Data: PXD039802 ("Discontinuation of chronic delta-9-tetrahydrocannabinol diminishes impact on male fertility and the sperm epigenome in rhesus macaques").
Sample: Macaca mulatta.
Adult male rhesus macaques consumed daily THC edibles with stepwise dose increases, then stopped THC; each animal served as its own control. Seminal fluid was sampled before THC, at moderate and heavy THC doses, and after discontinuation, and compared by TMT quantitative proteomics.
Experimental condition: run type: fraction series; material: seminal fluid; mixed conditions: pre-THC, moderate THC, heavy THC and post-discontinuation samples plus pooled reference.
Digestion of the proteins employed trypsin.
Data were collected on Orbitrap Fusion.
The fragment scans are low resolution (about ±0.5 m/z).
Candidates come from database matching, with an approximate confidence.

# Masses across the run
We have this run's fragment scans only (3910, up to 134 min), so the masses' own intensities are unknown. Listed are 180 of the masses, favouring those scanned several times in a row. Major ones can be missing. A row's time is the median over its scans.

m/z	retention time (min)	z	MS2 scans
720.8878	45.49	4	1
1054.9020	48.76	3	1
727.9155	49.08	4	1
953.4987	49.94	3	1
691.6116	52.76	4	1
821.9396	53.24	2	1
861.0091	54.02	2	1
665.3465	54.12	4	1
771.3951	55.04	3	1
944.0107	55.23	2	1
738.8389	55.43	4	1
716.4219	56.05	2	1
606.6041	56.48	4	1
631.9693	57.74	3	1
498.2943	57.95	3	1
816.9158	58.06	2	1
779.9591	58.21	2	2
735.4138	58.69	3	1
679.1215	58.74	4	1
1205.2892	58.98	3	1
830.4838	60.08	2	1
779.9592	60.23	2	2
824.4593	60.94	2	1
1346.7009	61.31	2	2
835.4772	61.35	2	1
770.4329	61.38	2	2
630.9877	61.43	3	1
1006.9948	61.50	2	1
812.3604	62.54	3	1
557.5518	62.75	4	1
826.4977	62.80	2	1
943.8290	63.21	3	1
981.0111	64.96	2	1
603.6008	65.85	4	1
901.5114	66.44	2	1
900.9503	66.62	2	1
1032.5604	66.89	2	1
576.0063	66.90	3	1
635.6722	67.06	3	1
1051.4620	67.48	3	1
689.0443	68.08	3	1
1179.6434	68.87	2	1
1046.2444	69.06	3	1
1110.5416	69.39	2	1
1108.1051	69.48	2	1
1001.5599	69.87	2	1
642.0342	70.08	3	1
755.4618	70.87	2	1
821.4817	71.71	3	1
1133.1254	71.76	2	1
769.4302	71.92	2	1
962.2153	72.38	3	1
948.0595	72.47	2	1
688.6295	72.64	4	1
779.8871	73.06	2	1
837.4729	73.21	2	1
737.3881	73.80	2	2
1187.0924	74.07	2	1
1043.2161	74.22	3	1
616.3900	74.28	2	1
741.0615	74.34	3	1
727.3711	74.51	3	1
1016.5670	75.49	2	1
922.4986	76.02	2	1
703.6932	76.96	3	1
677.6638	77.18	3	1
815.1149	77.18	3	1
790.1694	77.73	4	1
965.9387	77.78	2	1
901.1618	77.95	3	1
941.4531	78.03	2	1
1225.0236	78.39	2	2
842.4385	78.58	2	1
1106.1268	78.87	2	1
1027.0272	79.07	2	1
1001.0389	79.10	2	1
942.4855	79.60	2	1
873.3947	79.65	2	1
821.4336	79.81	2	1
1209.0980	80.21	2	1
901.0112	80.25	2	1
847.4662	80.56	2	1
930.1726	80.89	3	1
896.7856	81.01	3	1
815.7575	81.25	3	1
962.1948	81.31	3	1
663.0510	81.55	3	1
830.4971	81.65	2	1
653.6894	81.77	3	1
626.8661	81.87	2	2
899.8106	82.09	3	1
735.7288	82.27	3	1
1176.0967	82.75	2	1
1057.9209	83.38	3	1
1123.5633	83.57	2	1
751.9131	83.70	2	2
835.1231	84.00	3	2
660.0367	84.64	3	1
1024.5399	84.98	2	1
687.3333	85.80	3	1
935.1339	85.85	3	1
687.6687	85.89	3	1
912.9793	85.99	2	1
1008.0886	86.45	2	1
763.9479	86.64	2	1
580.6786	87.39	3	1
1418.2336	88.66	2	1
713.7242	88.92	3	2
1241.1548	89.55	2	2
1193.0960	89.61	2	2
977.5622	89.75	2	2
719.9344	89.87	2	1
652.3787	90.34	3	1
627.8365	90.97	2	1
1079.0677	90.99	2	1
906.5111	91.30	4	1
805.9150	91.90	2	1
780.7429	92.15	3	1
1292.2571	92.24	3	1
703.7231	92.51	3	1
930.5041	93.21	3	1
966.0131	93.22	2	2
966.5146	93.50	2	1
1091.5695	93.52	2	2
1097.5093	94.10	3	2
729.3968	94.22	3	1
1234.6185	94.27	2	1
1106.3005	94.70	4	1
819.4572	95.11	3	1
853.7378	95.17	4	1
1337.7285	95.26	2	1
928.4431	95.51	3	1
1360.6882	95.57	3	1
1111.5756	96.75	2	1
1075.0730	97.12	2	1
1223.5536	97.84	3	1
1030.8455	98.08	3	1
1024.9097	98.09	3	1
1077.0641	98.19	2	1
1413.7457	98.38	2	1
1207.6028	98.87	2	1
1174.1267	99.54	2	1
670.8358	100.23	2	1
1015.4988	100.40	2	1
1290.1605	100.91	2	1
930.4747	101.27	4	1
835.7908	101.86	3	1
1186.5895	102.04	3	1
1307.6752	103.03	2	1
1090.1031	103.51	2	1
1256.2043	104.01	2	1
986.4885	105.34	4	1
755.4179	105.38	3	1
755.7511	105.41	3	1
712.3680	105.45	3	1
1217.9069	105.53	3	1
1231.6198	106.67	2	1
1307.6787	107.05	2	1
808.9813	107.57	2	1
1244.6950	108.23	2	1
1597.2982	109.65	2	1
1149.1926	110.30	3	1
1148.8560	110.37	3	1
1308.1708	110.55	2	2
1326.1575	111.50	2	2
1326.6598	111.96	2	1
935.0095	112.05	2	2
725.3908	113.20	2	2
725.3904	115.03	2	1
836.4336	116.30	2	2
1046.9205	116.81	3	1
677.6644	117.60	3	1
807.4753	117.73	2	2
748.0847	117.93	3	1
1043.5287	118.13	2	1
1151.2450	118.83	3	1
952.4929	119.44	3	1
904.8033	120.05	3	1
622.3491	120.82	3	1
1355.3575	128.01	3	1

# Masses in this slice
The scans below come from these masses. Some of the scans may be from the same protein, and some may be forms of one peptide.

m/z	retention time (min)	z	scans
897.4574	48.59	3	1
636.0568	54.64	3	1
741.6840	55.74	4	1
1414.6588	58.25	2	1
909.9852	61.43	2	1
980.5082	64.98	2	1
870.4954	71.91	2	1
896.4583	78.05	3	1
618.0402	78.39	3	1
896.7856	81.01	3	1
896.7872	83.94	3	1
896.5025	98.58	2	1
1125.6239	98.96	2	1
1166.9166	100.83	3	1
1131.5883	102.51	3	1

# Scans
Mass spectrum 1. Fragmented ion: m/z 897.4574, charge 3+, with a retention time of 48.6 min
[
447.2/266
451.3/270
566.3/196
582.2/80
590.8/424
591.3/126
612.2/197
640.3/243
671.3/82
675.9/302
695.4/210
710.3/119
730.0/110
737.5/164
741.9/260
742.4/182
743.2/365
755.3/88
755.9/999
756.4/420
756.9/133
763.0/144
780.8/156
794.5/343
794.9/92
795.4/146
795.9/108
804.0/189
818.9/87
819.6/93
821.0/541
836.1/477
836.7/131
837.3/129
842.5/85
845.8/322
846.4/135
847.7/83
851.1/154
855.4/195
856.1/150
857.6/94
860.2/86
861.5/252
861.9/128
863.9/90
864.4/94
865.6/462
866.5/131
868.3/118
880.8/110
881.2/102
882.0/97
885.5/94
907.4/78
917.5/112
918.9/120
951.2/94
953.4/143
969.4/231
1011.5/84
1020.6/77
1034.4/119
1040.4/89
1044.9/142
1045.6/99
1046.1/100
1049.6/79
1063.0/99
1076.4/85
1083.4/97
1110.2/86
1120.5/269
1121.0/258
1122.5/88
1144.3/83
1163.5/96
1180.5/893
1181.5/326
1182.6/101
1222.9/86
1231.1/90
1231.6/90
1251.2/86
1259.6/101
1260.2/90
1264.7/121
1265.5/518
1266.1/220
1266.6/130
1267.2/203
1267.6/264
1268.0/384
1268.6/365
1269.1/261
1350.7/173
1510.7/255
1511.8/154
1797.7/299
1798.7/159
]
First choice: (+304.21)-K(+304.21)GVPC(+57.02)EAC(+57.02)PNNC(+57.02)EDK(+304.21) [almost certain, 99%]
Fragment matches:
m/z 451.3: y1
m/z 566.3: y2
m/z 695.4: y3
m/z 855.4: y4
m/z 969.4: y5
m/z 1083.4: y6
m/z 1180.5: y7
m/z 590.8: y7 2+
m/z 851.1: y11 2+
m/z 1797.7: y12
m/z 737.5: b1
m/z 794.5: b2
m/z 640.3: b6 2+
m/z 1350.7: b7
m/z 675.9: b7 2+
m/z 1510.7: b8
m/z 755.9: b8 2+
m/z 861.5: b10 2+
m/z 1063.0: b13 2+
m/z 1120.5: b14 2+
m/z 1163.5: y7-NH3
m/z 865.6: a3
m/z 1181.5: y7 isotope
m/z 1511.8: b8 isotope
m/z 1798.7: y12 isotope

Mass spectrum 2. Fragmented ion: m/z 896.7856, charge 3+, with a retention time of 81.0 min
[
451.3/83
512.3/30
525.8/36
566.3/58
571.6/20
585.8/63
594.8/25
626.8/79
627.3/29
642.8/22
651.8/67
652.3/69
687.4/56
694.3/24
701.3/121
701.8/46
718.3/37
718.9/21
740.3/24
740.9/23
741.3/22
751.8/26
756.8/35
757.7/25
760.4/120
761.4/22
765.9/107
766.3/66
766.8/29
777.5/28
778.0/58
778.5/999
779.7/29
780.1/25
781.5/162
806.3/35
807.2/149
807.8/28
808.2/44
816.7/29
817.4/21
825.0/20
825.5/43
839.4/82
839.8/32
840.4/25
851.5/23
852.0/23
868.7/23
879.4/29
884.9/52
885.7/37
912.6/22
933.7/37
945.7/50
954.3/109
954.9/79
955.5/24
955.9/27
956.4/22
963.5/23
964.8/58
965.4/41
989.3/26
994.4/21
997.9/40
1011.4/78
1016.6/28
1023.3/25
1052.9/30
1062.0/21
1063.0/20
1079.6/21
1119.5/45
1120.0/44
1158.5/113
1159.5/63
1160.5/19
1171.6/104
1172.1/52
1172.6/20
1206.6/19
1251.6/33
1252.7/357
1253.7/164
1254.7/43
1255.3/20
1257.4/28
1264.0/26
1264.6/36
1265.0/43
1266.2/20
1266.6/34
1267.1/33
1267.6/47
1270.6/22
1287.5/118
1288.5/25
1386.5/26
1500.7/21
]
First choice: (+304.21)-ILNN(+0.98)GHSFNVEFDDSQDK(+304.21) [highly likely, 90%]; else (+304.21)-ILN(+0.98)NGHSFNVEFDDSQDK(+304.21) [less likely, 5%]
Fragment matches, taking the likeliest candidate:
m/z 451.3: y1
m/z 566.3: y2
m/z 781.5: y4
m/z 1011.4: y6
m/z 1158.5: y7
m/z 1287.5: y8
m/z 1386.5: y9
m/z 1500.7: y10
m/z 760.4: b4
m/z 817.4: b5
m/z 651.8: b9 2+
m/z 701.3: b10 2+
m/z 765.9: b11 2+
m/z 839.4: b12 2+
m/z 954.3: b14 2+
m/z 997.9: b15 2+
m/z 1062.0: b16 2+
m/z 1119.5: b17 2+
m/z 879.4: y5-NH3
m/z 1270.6: y8-NH3
m/z 1171.6: b8-NH3
m/z 761.4: b4 isotope
m/z 1159.5: y7 isotope
m/z 1288.5: y8 isotope

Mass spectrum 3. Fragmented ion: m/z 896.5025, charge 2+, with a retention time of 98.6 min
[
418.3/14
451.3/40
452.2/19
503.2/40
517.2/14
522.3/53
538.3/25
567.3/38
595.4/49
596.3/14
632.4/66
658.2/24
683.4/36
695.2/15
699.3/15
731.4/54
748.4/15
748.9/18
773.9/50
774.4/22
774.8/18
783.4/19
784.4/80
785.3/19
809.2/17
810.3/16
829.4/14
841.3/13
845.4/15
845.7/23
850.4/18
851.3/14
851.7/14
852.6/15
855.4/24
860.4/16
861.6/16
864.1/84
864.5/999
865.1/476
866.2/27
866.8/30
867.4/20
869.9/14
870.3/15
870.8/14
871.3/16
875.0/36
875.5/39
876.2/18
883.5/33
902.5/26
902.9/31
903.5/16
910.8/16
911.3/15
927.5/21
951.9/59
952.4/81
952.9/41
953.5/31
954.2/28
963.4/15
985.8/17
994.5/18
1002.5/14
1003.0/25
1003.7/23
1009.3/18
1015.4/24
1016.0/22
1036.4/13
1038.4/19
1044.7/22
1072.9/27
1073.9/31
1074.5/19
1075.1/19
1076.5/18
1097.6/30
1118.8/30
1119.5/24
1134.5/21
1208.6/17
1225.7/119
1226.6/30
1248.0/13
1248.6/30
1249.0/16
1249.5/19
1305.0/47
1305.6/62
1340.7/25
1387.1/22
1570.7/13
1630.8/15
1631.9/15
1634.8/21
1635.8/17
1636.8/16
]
First choice: (+304.21)-M(+15.99)DQGLGLVLQELR [almost certain, 99%]
Fragment matches:
m/z 658.2: y5
m/z 927.5: y8
m/z 1097.6: y10
m/z 1225.7: y11
m/z 1340.7: y12
m/z 567.3: b2
m/z 865.1: b5
m/z 1134.5: b8
m/z 866.2: b5 isotope
m/z 1226.6: y11 isotope

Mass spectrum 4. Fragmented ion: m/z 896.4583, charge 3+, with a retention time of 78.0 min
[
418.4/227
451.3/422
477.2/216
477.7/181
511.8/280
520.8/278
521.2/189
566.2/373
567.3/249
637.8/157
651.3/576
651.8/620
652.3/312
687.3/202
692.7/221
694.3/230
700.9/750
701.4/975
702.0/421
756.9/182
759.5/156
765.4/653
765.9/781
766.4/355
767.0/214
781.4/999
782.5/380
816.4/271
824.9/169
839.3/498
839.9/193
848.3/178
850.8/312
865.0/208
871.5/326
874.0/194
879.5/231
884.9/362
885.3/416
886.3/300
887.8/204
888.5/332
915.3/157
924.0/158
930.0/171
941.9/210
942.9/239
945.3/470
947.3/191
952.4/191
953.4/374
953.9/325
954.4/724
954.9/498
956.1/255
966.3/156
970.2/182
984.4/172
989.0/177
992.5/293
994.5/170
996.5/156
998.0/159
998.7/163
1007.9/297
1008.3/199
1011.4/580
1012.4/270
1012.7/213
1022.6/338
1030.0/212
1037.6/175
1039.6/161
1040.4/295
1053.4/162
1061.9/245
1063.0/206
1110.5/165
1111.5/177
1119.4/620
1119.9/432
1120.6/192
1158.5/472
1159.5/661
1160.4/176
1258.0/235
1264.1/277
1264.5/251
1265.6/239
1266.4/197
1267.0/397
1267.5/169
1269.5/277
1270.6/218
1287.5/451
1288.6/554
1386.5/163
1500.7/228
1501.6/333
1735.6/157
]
Against scan 2, the neutral mass is about 0.98 Da lighter. Shared peaks include scan 2's y1, y2, y4, y6, y7, y8, y9 and y10.
First choice: (+304.21)-ILNNGHSFNVEFDDSQDK(+304.21) [almost certain, 99%]
Fragment matches:
m/z 451.3: y1
m/z 566.2: y2
m/z 694.3: y3
m/z 781.4: y4
m/z 1011.4: y6
m/z 1158.5: y7
m/z 1287.5: y8
m/z 1386.5: y9
m/z 1500.7: y10
m/z 824.9: y11 2+
m/z 418.4: b1
m/z 759.5: b4
m/z 816.4: b5
m/z 953.4: b6
m/z 477.2: b6 2+
m/z 520.8: b7 2+
m/z 651.8: b9 2+
m/z 701.4: b10 2+
m/z 765.4: b11 2+
m/z 839.3: b12 2+
m/z 954.4: b14 2+
m/z 1061.9: b16 2+
m/z 1119.4: b17 2+
m/z 1269.5: y8-H2O
m/z 782.5: y4 isotope
m/z 1012.4: y6 isotope

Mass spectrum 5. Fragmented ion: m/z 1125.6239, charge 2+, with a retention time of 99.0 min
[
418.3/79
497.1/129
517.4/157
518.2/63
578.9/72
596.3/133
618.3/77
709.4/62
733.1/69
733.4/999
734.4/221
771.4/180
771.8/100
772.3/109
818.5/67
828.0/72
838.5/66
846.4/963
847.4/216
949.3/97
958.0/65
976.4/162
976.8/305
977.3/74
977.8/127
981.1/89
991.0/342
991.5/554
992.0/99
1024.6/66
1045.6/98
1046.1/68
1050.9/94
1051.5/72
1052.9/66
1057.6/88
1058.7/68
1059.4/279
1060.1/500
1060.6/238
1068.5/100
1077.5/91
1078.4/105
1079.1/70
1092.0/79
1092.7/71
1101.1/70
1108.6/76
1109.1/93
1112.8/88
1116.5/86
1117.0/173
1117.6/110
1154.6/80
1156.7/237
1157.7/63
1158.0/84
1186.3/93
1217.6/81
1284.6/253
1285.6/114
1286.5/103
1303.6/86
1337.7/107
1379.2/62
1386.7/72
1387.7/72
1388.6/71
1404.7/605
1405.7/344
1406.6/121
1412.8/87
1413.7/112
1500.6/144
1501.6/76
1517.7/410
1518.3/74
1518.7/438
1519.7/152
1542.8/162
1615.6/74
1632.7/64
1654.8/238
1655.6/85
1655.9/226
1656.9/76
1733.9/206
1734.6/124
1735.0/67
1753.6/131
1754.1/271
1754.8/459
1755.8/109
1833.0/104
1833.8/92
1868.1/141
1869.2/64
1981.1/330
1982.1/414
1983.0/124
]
First choice: (+304.21)-LVTDLPNVQQEIVNIHN [almost certain, 99%]
Fragment matches:
m/z 497.1: y4
m/z 596.3: y5
m/z 709.4: y6
m/z 838.5: y7
m/z 1404.7: y12
m/z 1517.7: y13
m/z 1632.7: y14
m/z 1733.9: y15
m/z 1833.0: y16
m/z 418.3: b1
m/z 517.4: b2
m/z 618.3: b3
m/z 733.4: b4
m/z 846.4: b5
m/z 1057.6: b7
m/z 1156.7: b8
m/z 1284.6: b9
m/z 1412.8: b10
m/z 1654.8: b12
m/z 1754.1: b13
m/z 1868.1: b14
m/z 1981.1: b15
m/z 1060.1: b16 2+
m/z 1077.5: y9-NH3
m/z 1386.7: y12-H2O
m/z 818.5: a5
m/z 1116.5: p-H2O 2+
m/z 518.2: b2 isotope
m/z 734.4: b4 isotope
m/z 847.4: b5 isotope
m/z 1058.7: b7 isotope
m/z 1157.7: b8 isotope
m/z 1285.6: b9 isotope
m/z 1405.7: y12 isotope
m/z 1833.8: y16 isotope
m/z 1869.2: b14 isotope
m/z 1982.1: b15 isotope

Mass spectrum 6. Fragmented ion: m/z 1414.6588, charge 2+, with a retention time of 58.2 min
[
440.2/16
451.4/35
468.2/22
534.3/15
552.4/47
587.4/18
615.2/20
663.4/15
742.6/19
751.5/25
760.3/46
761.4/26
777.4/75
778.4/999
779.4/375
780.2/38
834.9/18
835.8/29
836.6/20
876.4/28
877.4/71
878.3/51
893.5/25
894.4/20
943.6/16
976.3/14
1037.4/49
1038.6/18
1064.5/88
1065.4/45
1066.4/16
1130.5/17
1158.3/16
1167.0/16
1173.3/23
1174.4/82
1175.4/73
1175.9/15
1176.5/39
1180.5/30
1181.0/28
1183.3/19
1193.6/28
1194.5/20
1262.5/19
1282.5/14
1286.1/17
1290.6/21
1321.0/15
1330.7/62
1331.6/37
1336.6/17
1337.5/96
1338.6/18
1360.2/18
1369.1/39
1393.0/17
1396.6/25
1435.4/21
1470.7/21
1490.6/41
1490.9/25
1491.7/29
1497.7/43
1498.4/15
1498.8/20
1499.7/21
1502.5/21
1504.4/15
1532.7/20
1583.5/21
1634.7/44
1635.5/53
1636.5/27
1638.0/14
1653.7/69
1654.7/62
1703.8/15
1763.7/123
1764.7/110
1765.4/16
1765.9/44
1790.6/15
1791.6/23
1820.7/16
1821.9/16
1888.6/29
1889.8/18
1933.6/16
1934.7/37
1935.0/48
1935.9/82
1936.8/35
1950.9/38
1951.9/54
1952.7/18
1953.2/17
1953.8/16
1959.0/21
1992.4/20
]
First choice: (+304.21)-YFYVC(+57.02)HYC(+57.02)HEGNDPETK(+304.21) selected as M+1 [highly likely, 95%]
Fragment matches:
m/z 451.4: y1
m/z 552.4: y2
m/z 893.5: y5
m/z 1064.5: y7
m/z 1193.6: y8
m/z 1330.7: y9
m/z 1490.6: y10
m/z 1653.7: y11
m/z 1950.9: y13
m/z 468.2: b1
m/z 877.4: b4
m/z 1037.4: b5
m/z 1174.4: b6
m/z 1337.5: b7
m/z 1497.7: b8
m/z 1634.7: b9
m/z 1763.7: b10
m/z 1820.7: b11
m/z 1934.7: b12
m/z 876.4: y5-NH3
m/z 778.4: y4 or b3
m/z 878.3: b4 isotope
m/z 1065.4: y7 isotope
m/z 1175.4: b6 isotope
m/z 1194.5: y8 isotope
m/z 1331.6: y9 isotope
m/z 1338.6: b7 isotope
m/z 1654.7: y11 isotope
m/z 1764.7: b10 isotope
m/z 1821.9: b11 isotope
m/z 1951.9: y13 isotope

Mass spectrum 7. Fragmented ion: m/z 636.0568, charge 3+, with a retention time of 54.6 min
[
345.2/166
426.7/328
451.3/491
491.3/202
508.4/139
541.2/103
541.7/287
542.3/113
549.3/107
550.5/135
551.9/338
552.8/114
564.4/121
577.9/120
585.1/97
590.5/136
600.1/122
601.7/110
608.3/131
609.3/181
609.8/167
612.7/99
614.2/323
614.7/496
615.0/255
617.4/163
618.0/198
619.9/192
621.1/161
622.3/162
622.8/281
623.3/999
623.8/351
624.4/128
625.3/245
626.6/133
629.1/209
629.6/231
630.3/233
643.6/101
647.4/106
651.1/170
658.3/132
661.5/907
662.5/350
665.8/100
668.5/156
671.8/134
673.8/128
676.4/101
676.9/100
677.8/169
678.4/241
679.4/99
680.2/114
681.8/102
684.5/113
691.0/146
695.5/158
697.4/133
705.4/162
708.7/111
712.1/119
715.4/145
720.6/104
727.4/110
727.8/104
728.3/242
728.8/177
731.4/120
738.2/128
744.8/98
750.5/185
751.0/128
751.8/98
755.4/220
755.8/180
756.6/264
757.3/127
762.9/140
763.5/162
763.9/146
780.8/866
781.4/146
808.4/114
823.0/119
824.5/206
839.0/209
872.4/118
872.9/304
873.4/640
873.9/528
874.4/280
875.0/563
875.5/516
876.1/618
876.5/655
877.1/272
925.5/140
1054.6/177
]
First choice: (+304.21)-K(+304.21)DETYPIK(+304.21) [almost certain, 99%]
Fragment matches:
m/z 451.3: y1
m/z 564.4: y2
m/z 661.5: y3
m/z 925.5: y5
m/z 1054.6: y6
m/z 426.7: b2 2+
m/z 623.3: b5 2+
m/z 671.8: b6 2+
m/z 824.5: y4 or a2
m/z 662.5: y3 isotope

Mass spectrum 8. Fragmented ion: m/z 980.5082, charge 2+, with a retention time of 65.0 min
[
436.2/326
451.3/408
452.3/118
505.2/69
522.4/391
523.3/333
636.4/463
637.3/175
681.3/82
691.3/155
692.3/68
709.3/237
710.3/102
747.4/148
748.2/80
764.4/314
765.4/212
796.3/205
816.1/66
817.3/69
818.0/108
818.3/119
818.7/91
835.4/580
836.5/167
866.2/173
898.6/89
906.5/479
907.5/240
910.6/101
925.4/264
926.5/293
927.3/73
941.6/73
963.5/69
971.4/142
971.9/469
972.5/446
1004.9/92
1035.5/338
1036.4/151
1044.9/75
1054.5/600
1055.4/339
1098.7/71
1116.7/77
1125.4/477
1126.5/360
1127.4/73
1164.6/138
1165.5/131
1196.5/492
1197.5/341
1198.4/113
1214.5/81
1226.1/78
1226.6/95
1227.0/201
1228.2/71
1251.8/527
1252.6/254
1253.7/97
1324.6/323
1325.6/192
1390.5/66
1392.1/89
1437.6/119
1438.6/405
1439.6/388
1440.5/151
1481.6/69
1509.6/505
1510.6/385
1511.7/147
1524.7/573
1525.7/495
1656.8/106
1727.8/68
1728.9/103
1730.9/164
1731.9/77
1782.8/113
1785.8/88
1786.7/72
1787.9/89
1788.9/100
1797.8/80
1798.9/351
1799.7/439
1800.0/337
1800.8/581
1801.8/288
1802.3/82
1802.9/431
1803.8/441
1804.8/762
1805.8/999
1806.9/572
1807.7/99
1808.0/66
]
First choice: (+304.21)-MSWSEEAAQNAK(+304.21) [almost certain, 99%]
Fragment matches:
m/z 451.3: y1
m/z 522.4: y2
m/z 636.4: y3
m/z 764.4: y4
m/z 835.4: y5
m/z 906.5: y6
m/z 1035.5: y7
m/z 1164.6: y8
m/z 1251.8: y9
m/z 1437.6: y10
m/z 1524.7: y11
m/z 436.2: b1
m/z 709.3: b3
m/z 796.3: b4
m/z 925.4: b5
m/z 1054.5: b6
m/z 1125.4: b7
m/z 1196.5: b8
m/z 1324.6: b9
m/z 1438.6: b10
m/z 1509.6: b11
m/z 747.4: y4-NH3
m/z 817.3: y5-H2O
m/z 505.2: b2-H2O
m/z 691.3: b3-H2O
m/z 681.3: a3
m/z 1481.6: a11
m/z 971.4: p-H2O 2+
m/z 972.5: p-NH3 2+
m/z 452.3: y1 isotope
m/z 637.3: y3 isotope
m/z 710.3: b3 isotope
m/z 748.2: y4-NH3 isotope
m/z 836.5: y5 isotope
m/z 907.5: y6 isotope
m/z 1055.4: b6 isotope
m/z 1126.5: b7 isotope
m/z 1197.5: b8 isotope
m/z 1252.6: y9 isotope
m/z 1325.6: b9 isotope
m/z 1439.6: b10 isotope
m/z 1510.6: b11 isotope
m/z 1525.7: y11 isotope

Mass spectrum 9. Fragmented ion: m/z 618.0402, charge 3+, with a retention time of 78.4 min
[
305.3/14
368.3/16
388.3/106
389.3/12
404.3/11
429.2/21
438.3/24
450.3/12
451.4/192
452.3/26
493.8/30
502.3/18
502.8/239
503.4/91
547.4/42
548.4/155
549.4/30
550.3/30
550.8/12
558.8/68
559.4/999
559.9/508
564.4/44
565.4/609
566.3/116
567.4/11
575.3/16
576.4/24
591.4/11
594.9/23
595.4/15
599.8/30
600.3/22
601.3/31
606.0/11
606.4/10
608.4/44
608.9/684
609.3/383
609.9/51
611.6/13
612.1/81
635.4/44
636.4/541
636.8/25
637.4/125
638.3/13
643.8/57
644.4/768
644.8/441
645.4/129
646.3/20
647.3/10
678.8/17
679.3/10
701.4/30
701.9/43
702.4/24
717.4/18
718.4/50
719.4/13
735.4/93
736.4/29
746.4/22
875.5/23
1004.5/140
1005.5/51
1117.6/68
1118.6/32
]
First choice: (+304.21)-QSLIEELQRK(+304.21) [about even, 55%]; else none of these [about even, 45%]
Fragment matches:
m/z 451.4: y1
m/z 735.4: y3
m/z 746.4: b4
m/z 875.5: b5
m/z 438.3: b5 2+
m/z 1004.5: b6
m/z 502.8: b6 2+
m/z 1117.6: b7
m/z 559.4: b7 2+
m/z 429.2: b5-H2O 2+
m/z 493.8: b6-H2O 2+
m/z 612.1: p-H2O 3+
m/z 452.3: y1 isotope
m/z 736.4: y3 isotope
m/z 1005.5: b6 isotope
m/z 1118.6: b7 isotope

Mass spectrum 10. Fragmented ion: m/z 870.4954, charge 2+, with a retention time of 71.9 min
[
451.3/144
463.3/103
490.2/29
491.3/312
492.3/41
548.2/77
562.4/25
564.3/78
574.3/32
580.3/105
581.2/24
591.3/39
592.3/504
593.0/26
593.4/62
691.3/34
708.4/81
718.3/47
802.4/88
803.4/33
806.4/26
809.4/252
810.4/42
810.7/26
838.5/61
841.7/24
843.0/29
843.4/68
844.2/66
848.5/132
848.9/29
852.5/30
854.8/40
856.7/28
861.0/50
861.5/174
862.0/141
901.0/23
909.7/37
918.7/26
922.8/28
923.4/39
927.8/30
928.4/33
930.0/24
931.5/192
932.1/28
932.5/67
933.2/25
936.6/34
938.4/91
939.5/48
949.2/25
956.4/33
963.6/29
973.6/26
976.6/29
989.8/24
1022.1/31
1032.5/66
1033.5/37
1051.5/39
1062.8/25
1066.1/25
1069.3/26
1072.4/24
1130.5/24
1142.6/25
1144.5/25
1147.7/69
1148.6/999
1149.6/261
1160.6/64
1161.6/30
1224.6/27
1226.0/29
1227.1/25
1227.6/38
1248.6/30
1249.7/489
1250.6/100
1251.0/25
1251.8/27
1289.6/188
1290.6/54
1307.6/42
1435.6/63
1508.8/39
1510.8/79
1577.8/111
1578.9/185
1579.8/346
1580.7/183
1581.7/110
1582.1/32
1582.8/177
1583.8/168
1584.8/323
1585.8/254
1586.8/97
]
First choice: (+304.21)-WTPLETQEK(+304.21) [almost certain, 99%]
Fragment matches:
m/z 451.3: y1
m/z 580.3: y2
m/z 708.4: y3
m/z 809.4: y4
m/z 938.4: y5
m/z 1051.5: y6
m/z 1148.6: y7
m/z 1249.7: y8
m/z 491.3: b1
m/z 592.3: b2
m/z 802.4: b4
m/z 931.5: b5
m/z 1032.5: b6
m/z 1160.6: b7
m/z 1289.6: b8
m/z 562.4: y2-H2O
m/z 691.3: y3-NH3
m/z 1130.5: y7-H2O
m/z 574.3: b2-H2O
m/z 1142.6: b7-H2O
m/z 463.3: a1
m/z 564.3: a2
m/z 861.5: p-H2O 2+
m/z 492.3: b1 isotope
m/z 581.2: y2 isotope
m/z 803.4: b4 isotope
m/z 810.4: y4 isotope
m/z 939.5: y5 isotope
m/z 1149.6: y7 isotope
m/z 1161.6: b7 isotope
m/z 1250.6: y8 isotope
m/z 1290.6: b8 isotope

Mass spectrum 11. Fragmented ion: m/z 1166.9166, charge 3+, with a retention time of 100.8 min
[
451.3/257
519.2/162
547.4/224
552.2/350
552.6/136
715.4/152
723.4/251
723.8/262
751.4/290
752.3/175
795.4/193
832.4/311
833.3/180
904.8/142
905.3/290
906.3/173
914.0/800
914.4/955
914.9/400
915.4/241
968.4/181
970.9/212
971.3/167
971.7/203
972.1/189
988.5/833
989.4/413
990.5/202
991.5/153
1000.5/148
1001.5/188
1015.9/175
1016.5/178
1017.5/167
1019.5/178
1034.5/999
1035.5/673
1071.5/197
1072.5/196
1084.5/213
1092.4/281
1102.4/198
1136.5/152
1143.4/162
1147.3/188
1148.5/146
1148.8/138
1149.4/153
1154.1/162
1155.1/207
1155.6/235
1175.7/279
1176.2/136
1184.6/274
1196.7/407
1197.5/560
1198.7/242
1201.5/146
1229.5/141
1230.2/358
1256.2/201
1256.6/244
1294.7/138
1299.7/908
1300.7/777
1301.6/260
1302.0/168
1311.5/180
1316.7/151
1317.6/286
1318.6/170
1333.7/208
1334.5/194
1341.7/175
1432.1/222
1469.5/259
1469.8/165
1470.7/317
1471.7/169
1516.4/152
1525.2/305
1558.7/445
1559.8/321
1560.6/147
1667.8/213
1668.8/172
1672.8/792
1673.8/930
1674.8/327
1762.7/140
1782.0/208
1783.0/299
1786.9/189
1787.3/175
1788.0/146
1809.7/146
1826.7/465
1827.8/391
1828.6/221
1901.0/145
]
First choice: (+304.21)-SGVNVAGVSLQELNPEMGTDNDSENWK(+304.21) [highly likely, 90%]
Fragment matches:
m/z 451.3: y1
m/z 751.4: y3
m/z 1196.7: y7
m/z 1311.5: y8
m/z 1469.5: y10
m/z 1826.7: y13
m/z 914.4: y13 2+
m/z 970.9: y14 2+
m/z 1092.4: y16 2+
m/z 1256.2: y19 2+
m/z 832.4: b6
m/z 988.5: b8
m/z 1316.7: b11
m/z 1558.7: b13
m/z 1672.8: b14
m/z 1015.9: b17 2+
m/z 1432.1: b25 2+
m/z 1525.2: b26 2+
m/z 1809.7: y13-NH3
m/z 1299.7: b11-NH3
m/z 752.3: y3 isotope
m/z 833.3: b6 isotope
m/z 989.4: b8 isotope
m/z 1300.7: b11-NH3 isotope
m/z 1559.8: b13 isotope
m/z 1673.8: b14 isotope
m/z 1827.8: y13 isotope

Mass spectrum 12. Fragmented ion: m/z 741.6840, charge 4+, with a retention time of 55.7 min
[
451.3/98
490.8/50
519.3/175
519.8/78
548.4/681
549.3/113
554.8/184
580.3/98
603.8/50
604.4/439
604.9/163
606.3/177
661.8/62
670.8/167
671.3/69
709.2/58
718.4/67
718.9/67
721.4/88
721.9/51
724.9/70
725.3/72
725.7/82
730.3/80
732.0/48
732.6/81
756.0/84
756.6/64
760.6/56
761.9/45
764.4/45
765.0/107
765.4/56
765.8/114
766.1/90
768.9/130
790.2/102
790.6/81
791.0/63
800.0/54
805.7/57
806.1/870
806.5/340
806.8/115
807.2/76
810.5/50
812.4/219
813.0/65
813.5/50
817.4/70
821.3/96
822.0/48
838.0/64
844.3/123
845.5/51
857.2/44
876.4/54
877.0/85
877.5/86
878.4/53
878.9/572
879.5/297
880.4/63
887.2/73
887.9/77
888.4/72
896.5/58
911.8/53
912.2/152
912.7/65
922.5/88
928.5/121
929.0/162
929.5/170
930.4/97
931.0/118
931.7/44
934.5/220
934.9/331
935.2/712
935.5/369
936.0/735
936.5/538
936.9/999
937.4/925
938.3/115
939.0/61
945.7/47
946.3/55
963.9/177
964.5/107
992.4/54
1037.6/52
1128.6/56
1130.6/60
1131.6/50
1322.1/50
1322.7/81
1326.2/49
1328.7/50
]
First choice: (+304.21)-ESK(+304.21)EEETSIDVAGK(+304.21)PK(+304.21) [almost certain, 99%]
Fragment matches:
m/z 451.3: y1
m/z 548.4: y2
m/z 1037.6: y4
m/z 604.4: y6 2+
m/z 718.4: y8 2+
m/z 877.0: y11 2+
m/z 844.3: y15 3+
m/z 606.3: b5 2+
m/z 670.8: b6 2+
m/z 721.4: b7 2+
m/z 765.0: b8 2+
m/z 821.3: b9 2+
m/z 878.9: b10 2+
m/z 929.0: b11 2+
m/z 963.9: b12 2+
m/z 806.1: b14 3+
m/z 935.5: b3-H2O
m/z 756.0: b8-H2O 2+
m/z 812.4: y10 2+ or b9-H2O 2+
m/z 1322.7: y7 or b6-H2O
m/z 549.3: y2 isotope

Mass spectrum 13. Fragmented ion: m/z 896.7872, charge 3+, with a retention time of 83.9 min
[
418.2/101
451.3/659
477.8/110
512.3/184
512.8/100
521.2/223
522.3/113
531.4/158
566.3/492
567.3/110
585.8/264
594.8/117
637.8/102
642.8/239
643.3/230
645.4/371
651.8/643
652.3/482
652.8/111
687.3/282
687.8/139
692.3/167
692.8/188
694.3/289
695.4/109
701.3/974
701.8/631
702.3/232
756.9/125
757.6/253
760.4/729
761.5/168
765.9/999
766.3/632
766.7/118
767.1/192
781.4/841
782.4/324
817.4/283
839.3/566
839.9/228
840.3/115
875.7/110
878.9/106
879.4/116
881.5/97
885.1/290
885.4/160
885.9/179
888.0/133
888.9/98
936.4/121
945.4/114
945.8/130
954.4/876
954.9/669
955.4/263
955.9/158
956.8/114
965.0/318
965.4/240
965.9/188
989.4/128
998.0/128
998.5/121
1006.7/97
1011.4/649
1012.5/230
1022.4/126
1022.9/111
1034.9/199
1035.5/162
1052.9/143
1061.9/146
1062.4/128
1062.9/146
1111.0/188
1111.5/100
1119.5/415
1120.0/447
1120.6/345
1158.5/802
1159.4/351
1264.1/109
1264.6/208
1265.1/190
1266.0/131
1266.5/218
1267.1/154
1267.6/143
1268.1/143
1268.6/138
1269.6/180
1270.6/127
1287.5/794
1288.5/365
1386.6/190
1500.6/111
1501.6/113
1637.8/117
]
The same precursor as scan 2, but 3 min later. Shared peaks include scan 2's y1, y2, y4, y6, y7, y8, y9 and y10.
First choice: (+304.21)-ILNN(+0.98)GHSFNVEFDDSQDK(+304.21) [almost certain, 98%]
Fragment matches:
m/z 451.3: y1
m/z 566.3: y2
m/z 781.4: y4
m/z 1011.4: y6
m/z 1158.5: y7
m/z 1287.5: y8
m/z 1386.6: y9
m/z 1500.6: y10
m/z 965.0: y14 2+
m/z 1022.4: y15 2+
m/z 418.2: b1
m/z 531.4: b2
m/z 645.4: b3
m/z 760.4: b4
m/z 817.4: b5
m/z 477.8: b6 2+
m/z 521.2: b7 2+
m/z 594.8: b8 2+
m/z 651.8: b9 2+
m/z 701.3: b10 2+
m/z 765.9: b11 2+
m/z 839.3: b12 2+
m/z 954.9: b14 2+
m/z 998.0: b15 2+
m/z 1061.9: b16 2+
m/z 1120.0: b17 2+
m/z 879.4: y5-NH3
m/z 1269.6: y8-H2O
m/z 642.8: b9-H2O 2+
m/z 692.3: b10-H2O 2+
m/z 888.0: b13-H2O 2+
m/z 945.4: b14-H2O 2+
m/z 694.3: y3 or y9 2+
m/z 936.4: y13 2+ or b6-H2O
m/z 567.3: y2 isotope
m/z 761.5: b4 isotope
m/z 782.4: y4 isotope
m/z 1012.5: y6 isotope
m/z 1159.4: y7 isotope
m/z 1270.6: y8-H2O isotope
m/z 1288.5: y8 isotope
m/z 1501.6: y10 isotope

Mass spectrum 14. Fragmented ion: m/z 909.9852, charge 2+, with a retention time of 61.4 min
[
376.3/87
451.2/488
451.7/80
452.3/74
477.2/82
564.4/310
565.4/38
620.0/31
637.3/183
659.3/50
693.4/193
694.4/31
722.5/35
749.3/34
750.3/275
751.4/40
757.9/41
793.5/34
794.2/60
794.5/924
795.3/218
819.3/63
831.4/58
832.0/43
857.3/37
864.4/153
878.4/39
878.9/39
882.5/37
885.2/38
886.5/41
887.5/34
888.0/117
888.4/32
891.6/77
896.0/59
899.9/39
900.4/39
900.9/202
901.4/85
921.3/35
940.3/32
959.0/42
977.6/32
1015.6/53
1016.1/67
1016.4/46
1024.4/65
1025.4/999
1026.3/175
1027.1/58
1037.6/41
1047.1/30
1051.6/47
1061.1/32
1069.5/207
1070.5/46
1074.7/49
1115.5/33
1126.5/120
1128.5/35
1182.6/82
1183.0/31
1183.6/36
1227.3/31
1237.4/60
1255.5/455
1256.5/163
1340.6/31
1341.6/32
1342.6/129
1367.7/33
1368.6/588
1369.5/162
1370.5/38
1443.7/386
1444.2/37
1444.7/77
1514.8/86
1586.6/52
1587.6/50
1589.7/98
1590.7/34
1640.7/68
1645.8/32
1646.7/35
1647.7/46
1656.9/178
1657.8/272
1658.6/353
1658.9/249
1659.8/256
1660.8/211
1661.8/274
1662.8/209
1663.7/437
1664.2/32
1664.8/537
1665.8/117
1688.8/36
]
First choice: (+304.21)-ATC(+57.02)LC(+57.02)DTEIK(+304.21) [almost certain, 99%]
Fragment matches:
m/z 451.2: y1
m/z 564.4: y2
m/z 693.4: y3
m/z 794.5: y4
m/z 1069.5: y6
m/z 1182.6: y7
m/z 1342.6: y8
m/z 1443.7: y9
m/z 376.3: b1
m/z 477.2: b2
m/z 637.3: b3
m/z 750.3: b4
m/z 1025.4: b6
m/z 1126.5: b7
m/z 1255.5: b8
m/z 1368.6: b9
m/z 1237.4: b8-H2O
m/z 1340.6: a9
m/z 900.9: p-H2O 2+
m/z 565.4: y2 isotope
m/z 694.4: y3 isotope
m/z 751.4: b4 isotope
m/z 795.3: y4 isotope
m/z 1026.3: b6 isotope
m/z 1070.5: y6 isotope
m/z 1256.5: b8 isotope
m/z 1369.5: b9 isotope

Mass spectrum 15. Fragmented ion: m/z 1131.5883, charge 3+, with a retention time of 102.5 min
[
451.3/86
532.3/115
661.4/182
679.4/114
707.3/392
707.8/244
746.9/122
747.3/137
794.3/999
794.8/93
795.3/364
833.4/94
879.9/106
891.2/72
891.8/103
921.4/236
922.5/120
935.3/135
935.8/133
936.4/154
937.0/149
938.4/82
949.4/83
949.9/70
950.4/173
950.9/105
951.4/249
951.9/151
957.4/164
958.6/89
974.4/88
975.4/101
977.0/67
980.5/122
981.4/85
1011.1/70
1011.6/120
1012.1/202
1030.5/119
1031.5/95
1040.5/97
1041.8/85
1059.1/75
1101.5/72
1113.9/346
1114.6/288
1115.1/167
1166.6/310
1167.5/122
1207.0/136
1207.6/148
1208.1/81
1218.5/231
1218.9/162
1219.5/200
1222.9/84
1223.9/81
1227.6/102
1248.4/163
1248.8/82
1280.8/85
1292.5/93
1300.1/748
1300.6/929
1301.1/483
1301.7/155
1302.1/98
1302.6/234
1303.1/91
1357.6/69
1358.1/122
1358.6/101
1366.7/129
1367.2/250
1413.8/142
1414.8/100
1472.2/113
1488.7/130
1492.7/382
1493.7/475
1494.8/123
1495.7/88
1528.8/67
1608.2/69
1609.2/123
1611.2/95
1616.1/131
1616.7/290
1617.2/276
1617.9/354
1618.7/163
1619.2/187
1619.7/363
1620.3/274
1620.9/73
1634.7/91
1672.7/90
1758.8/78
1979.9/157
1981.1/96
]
First choice: (+304.21)-LNFN(+0.98)GEGEPEELMVDNWRPAQPLK(+304.21) [highly likely, 95%]
Fragment matches:
m/z 451.3: y1
m/z 1113.9: y7
m/z 1413.8: y9
m/z 707.3: y9 2+
m/z 1528.8: y10
m/z 1758.8: y12
m/z 879.9: y12 2+
m/z 937.0: y13 2+
m/z 1114.6: y16 2+
m/z 1207.6: y18 2+
m/z 1300.6: y20 2+
m/z 1488.7: y23 2+
m/z 532.3: b2
m/z 679.4: b3
m/z 794.3: b4
m/z 980.5: b6
m/z 1166.6: b8
m/z 1634.7: b12
m/z 1979.9: b15
m/z 1218.9: b18 2+
m/z 1302.6: b20 2+
m/z 1366.7: b21 2+
m/z 1472.2: b23 2+
m/z 1493.7: a11
m/z 661.4: y3 or b3-H2O
m/z 1358.1: y21 2+ or b21-H2O 2+
m/z 981.4: b6 isotope
m/z 1167.5: b8 isotope
m/z 1414.8: y9 isotope
m/z 1981.1: b15 isotope

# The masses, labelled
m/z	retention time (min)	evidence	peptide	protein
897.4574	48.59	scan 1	(+304.21)-K(+304.21)GVPC(+57.02)EAC(+57.02)PNNC(+57.02)EDK(+304.21)	CRISP1
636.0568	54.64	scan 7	(+304.21)-K(+304.21)DETYPIK(+304.21)	GALNT6
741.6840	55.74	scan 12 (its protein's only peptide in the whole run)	(+304.21)-ESK(+304.21)EEETSIDVAGK(+304.21)PK(+304.21)	SLC16A1 (rests on one peptide)
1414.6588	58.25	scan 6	(+304.21)-YFYVC(+57.02)HYC(+57.02)HEGNDPETK(+304.21) selected as M+1	CRISP1
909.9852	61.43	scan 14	(+304.21)-ATC(+57.02)LC(+57.02)DTEIK(+304.21)	CRISP1
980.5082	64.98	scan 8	(+304.21)-MSWSEEAAQNAK(+304.21)	CRISP1
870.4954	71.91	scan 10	(+304.21)-WTPLETQEK(+304.21)	GALNT6
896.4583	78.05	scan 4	(+304.21)-ILNNGHSFNVEFDDSQDK(+304.21)	Carbonic anhydrase (G7MZP3)
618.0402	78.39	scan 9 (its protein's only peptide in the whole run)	(+304.21)-QSLIEELQRK(+304.21) (uncertain)	CEP290, if the peptide is right (rests on one peptide)
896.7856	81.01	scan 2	(+304.21)-ILNN(+0.98)GHSFNVEFDDSQDK(+304.21) (site uncertain)	Carbonic anhydrase (G7MZP3)
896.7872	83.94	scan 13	(+304.21)-ILNN(+0.98)GHSFNVEFDDSQDK(+304.21)	Carbonic anhydrase (G7MZP3)
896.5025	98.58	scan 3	(+304.21)-M(+15.99)DQGLGLVLQELR	SGSH
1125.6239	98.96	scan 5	(+304.21)-LVTDLPNVQQEIVNIHN	CRISP1
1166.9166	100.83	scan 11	(+304.21)-SGVNVAGVSLQELNPEMGTDNDSENWK(+304.21)	LDHB
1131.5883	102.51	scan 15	(+304.21)-LNFN(+0.98)GEGEPEELMVDNWRPAQPLK(+304.21)	Carbonic anhydrase (G7MZP3)

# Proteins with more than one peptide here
- Scans 1, 5, 6, 8 and 14: 5 peptides of Cysteine-rich secretory protein 1 (CRISP1, Q9XSD3). These scans cover residues 33-49, 65-76, 169-185, 191-205 and 240-249 of its 249 residues.
- Scans 2, 4, 13 and 15: 2 peptides of Carbonic anhydrase (EGK_19091, G7MZP3). These scans cover residues 48-65 and 217-240 of its 249 residues.
- Scans 7 and 10: 2 peptides of Polypeptide N-acetylgalactosaminyltransferase (GALNT6, F7FDF4). These scans cover residues 125-133 and 343-350 of its 622 residues.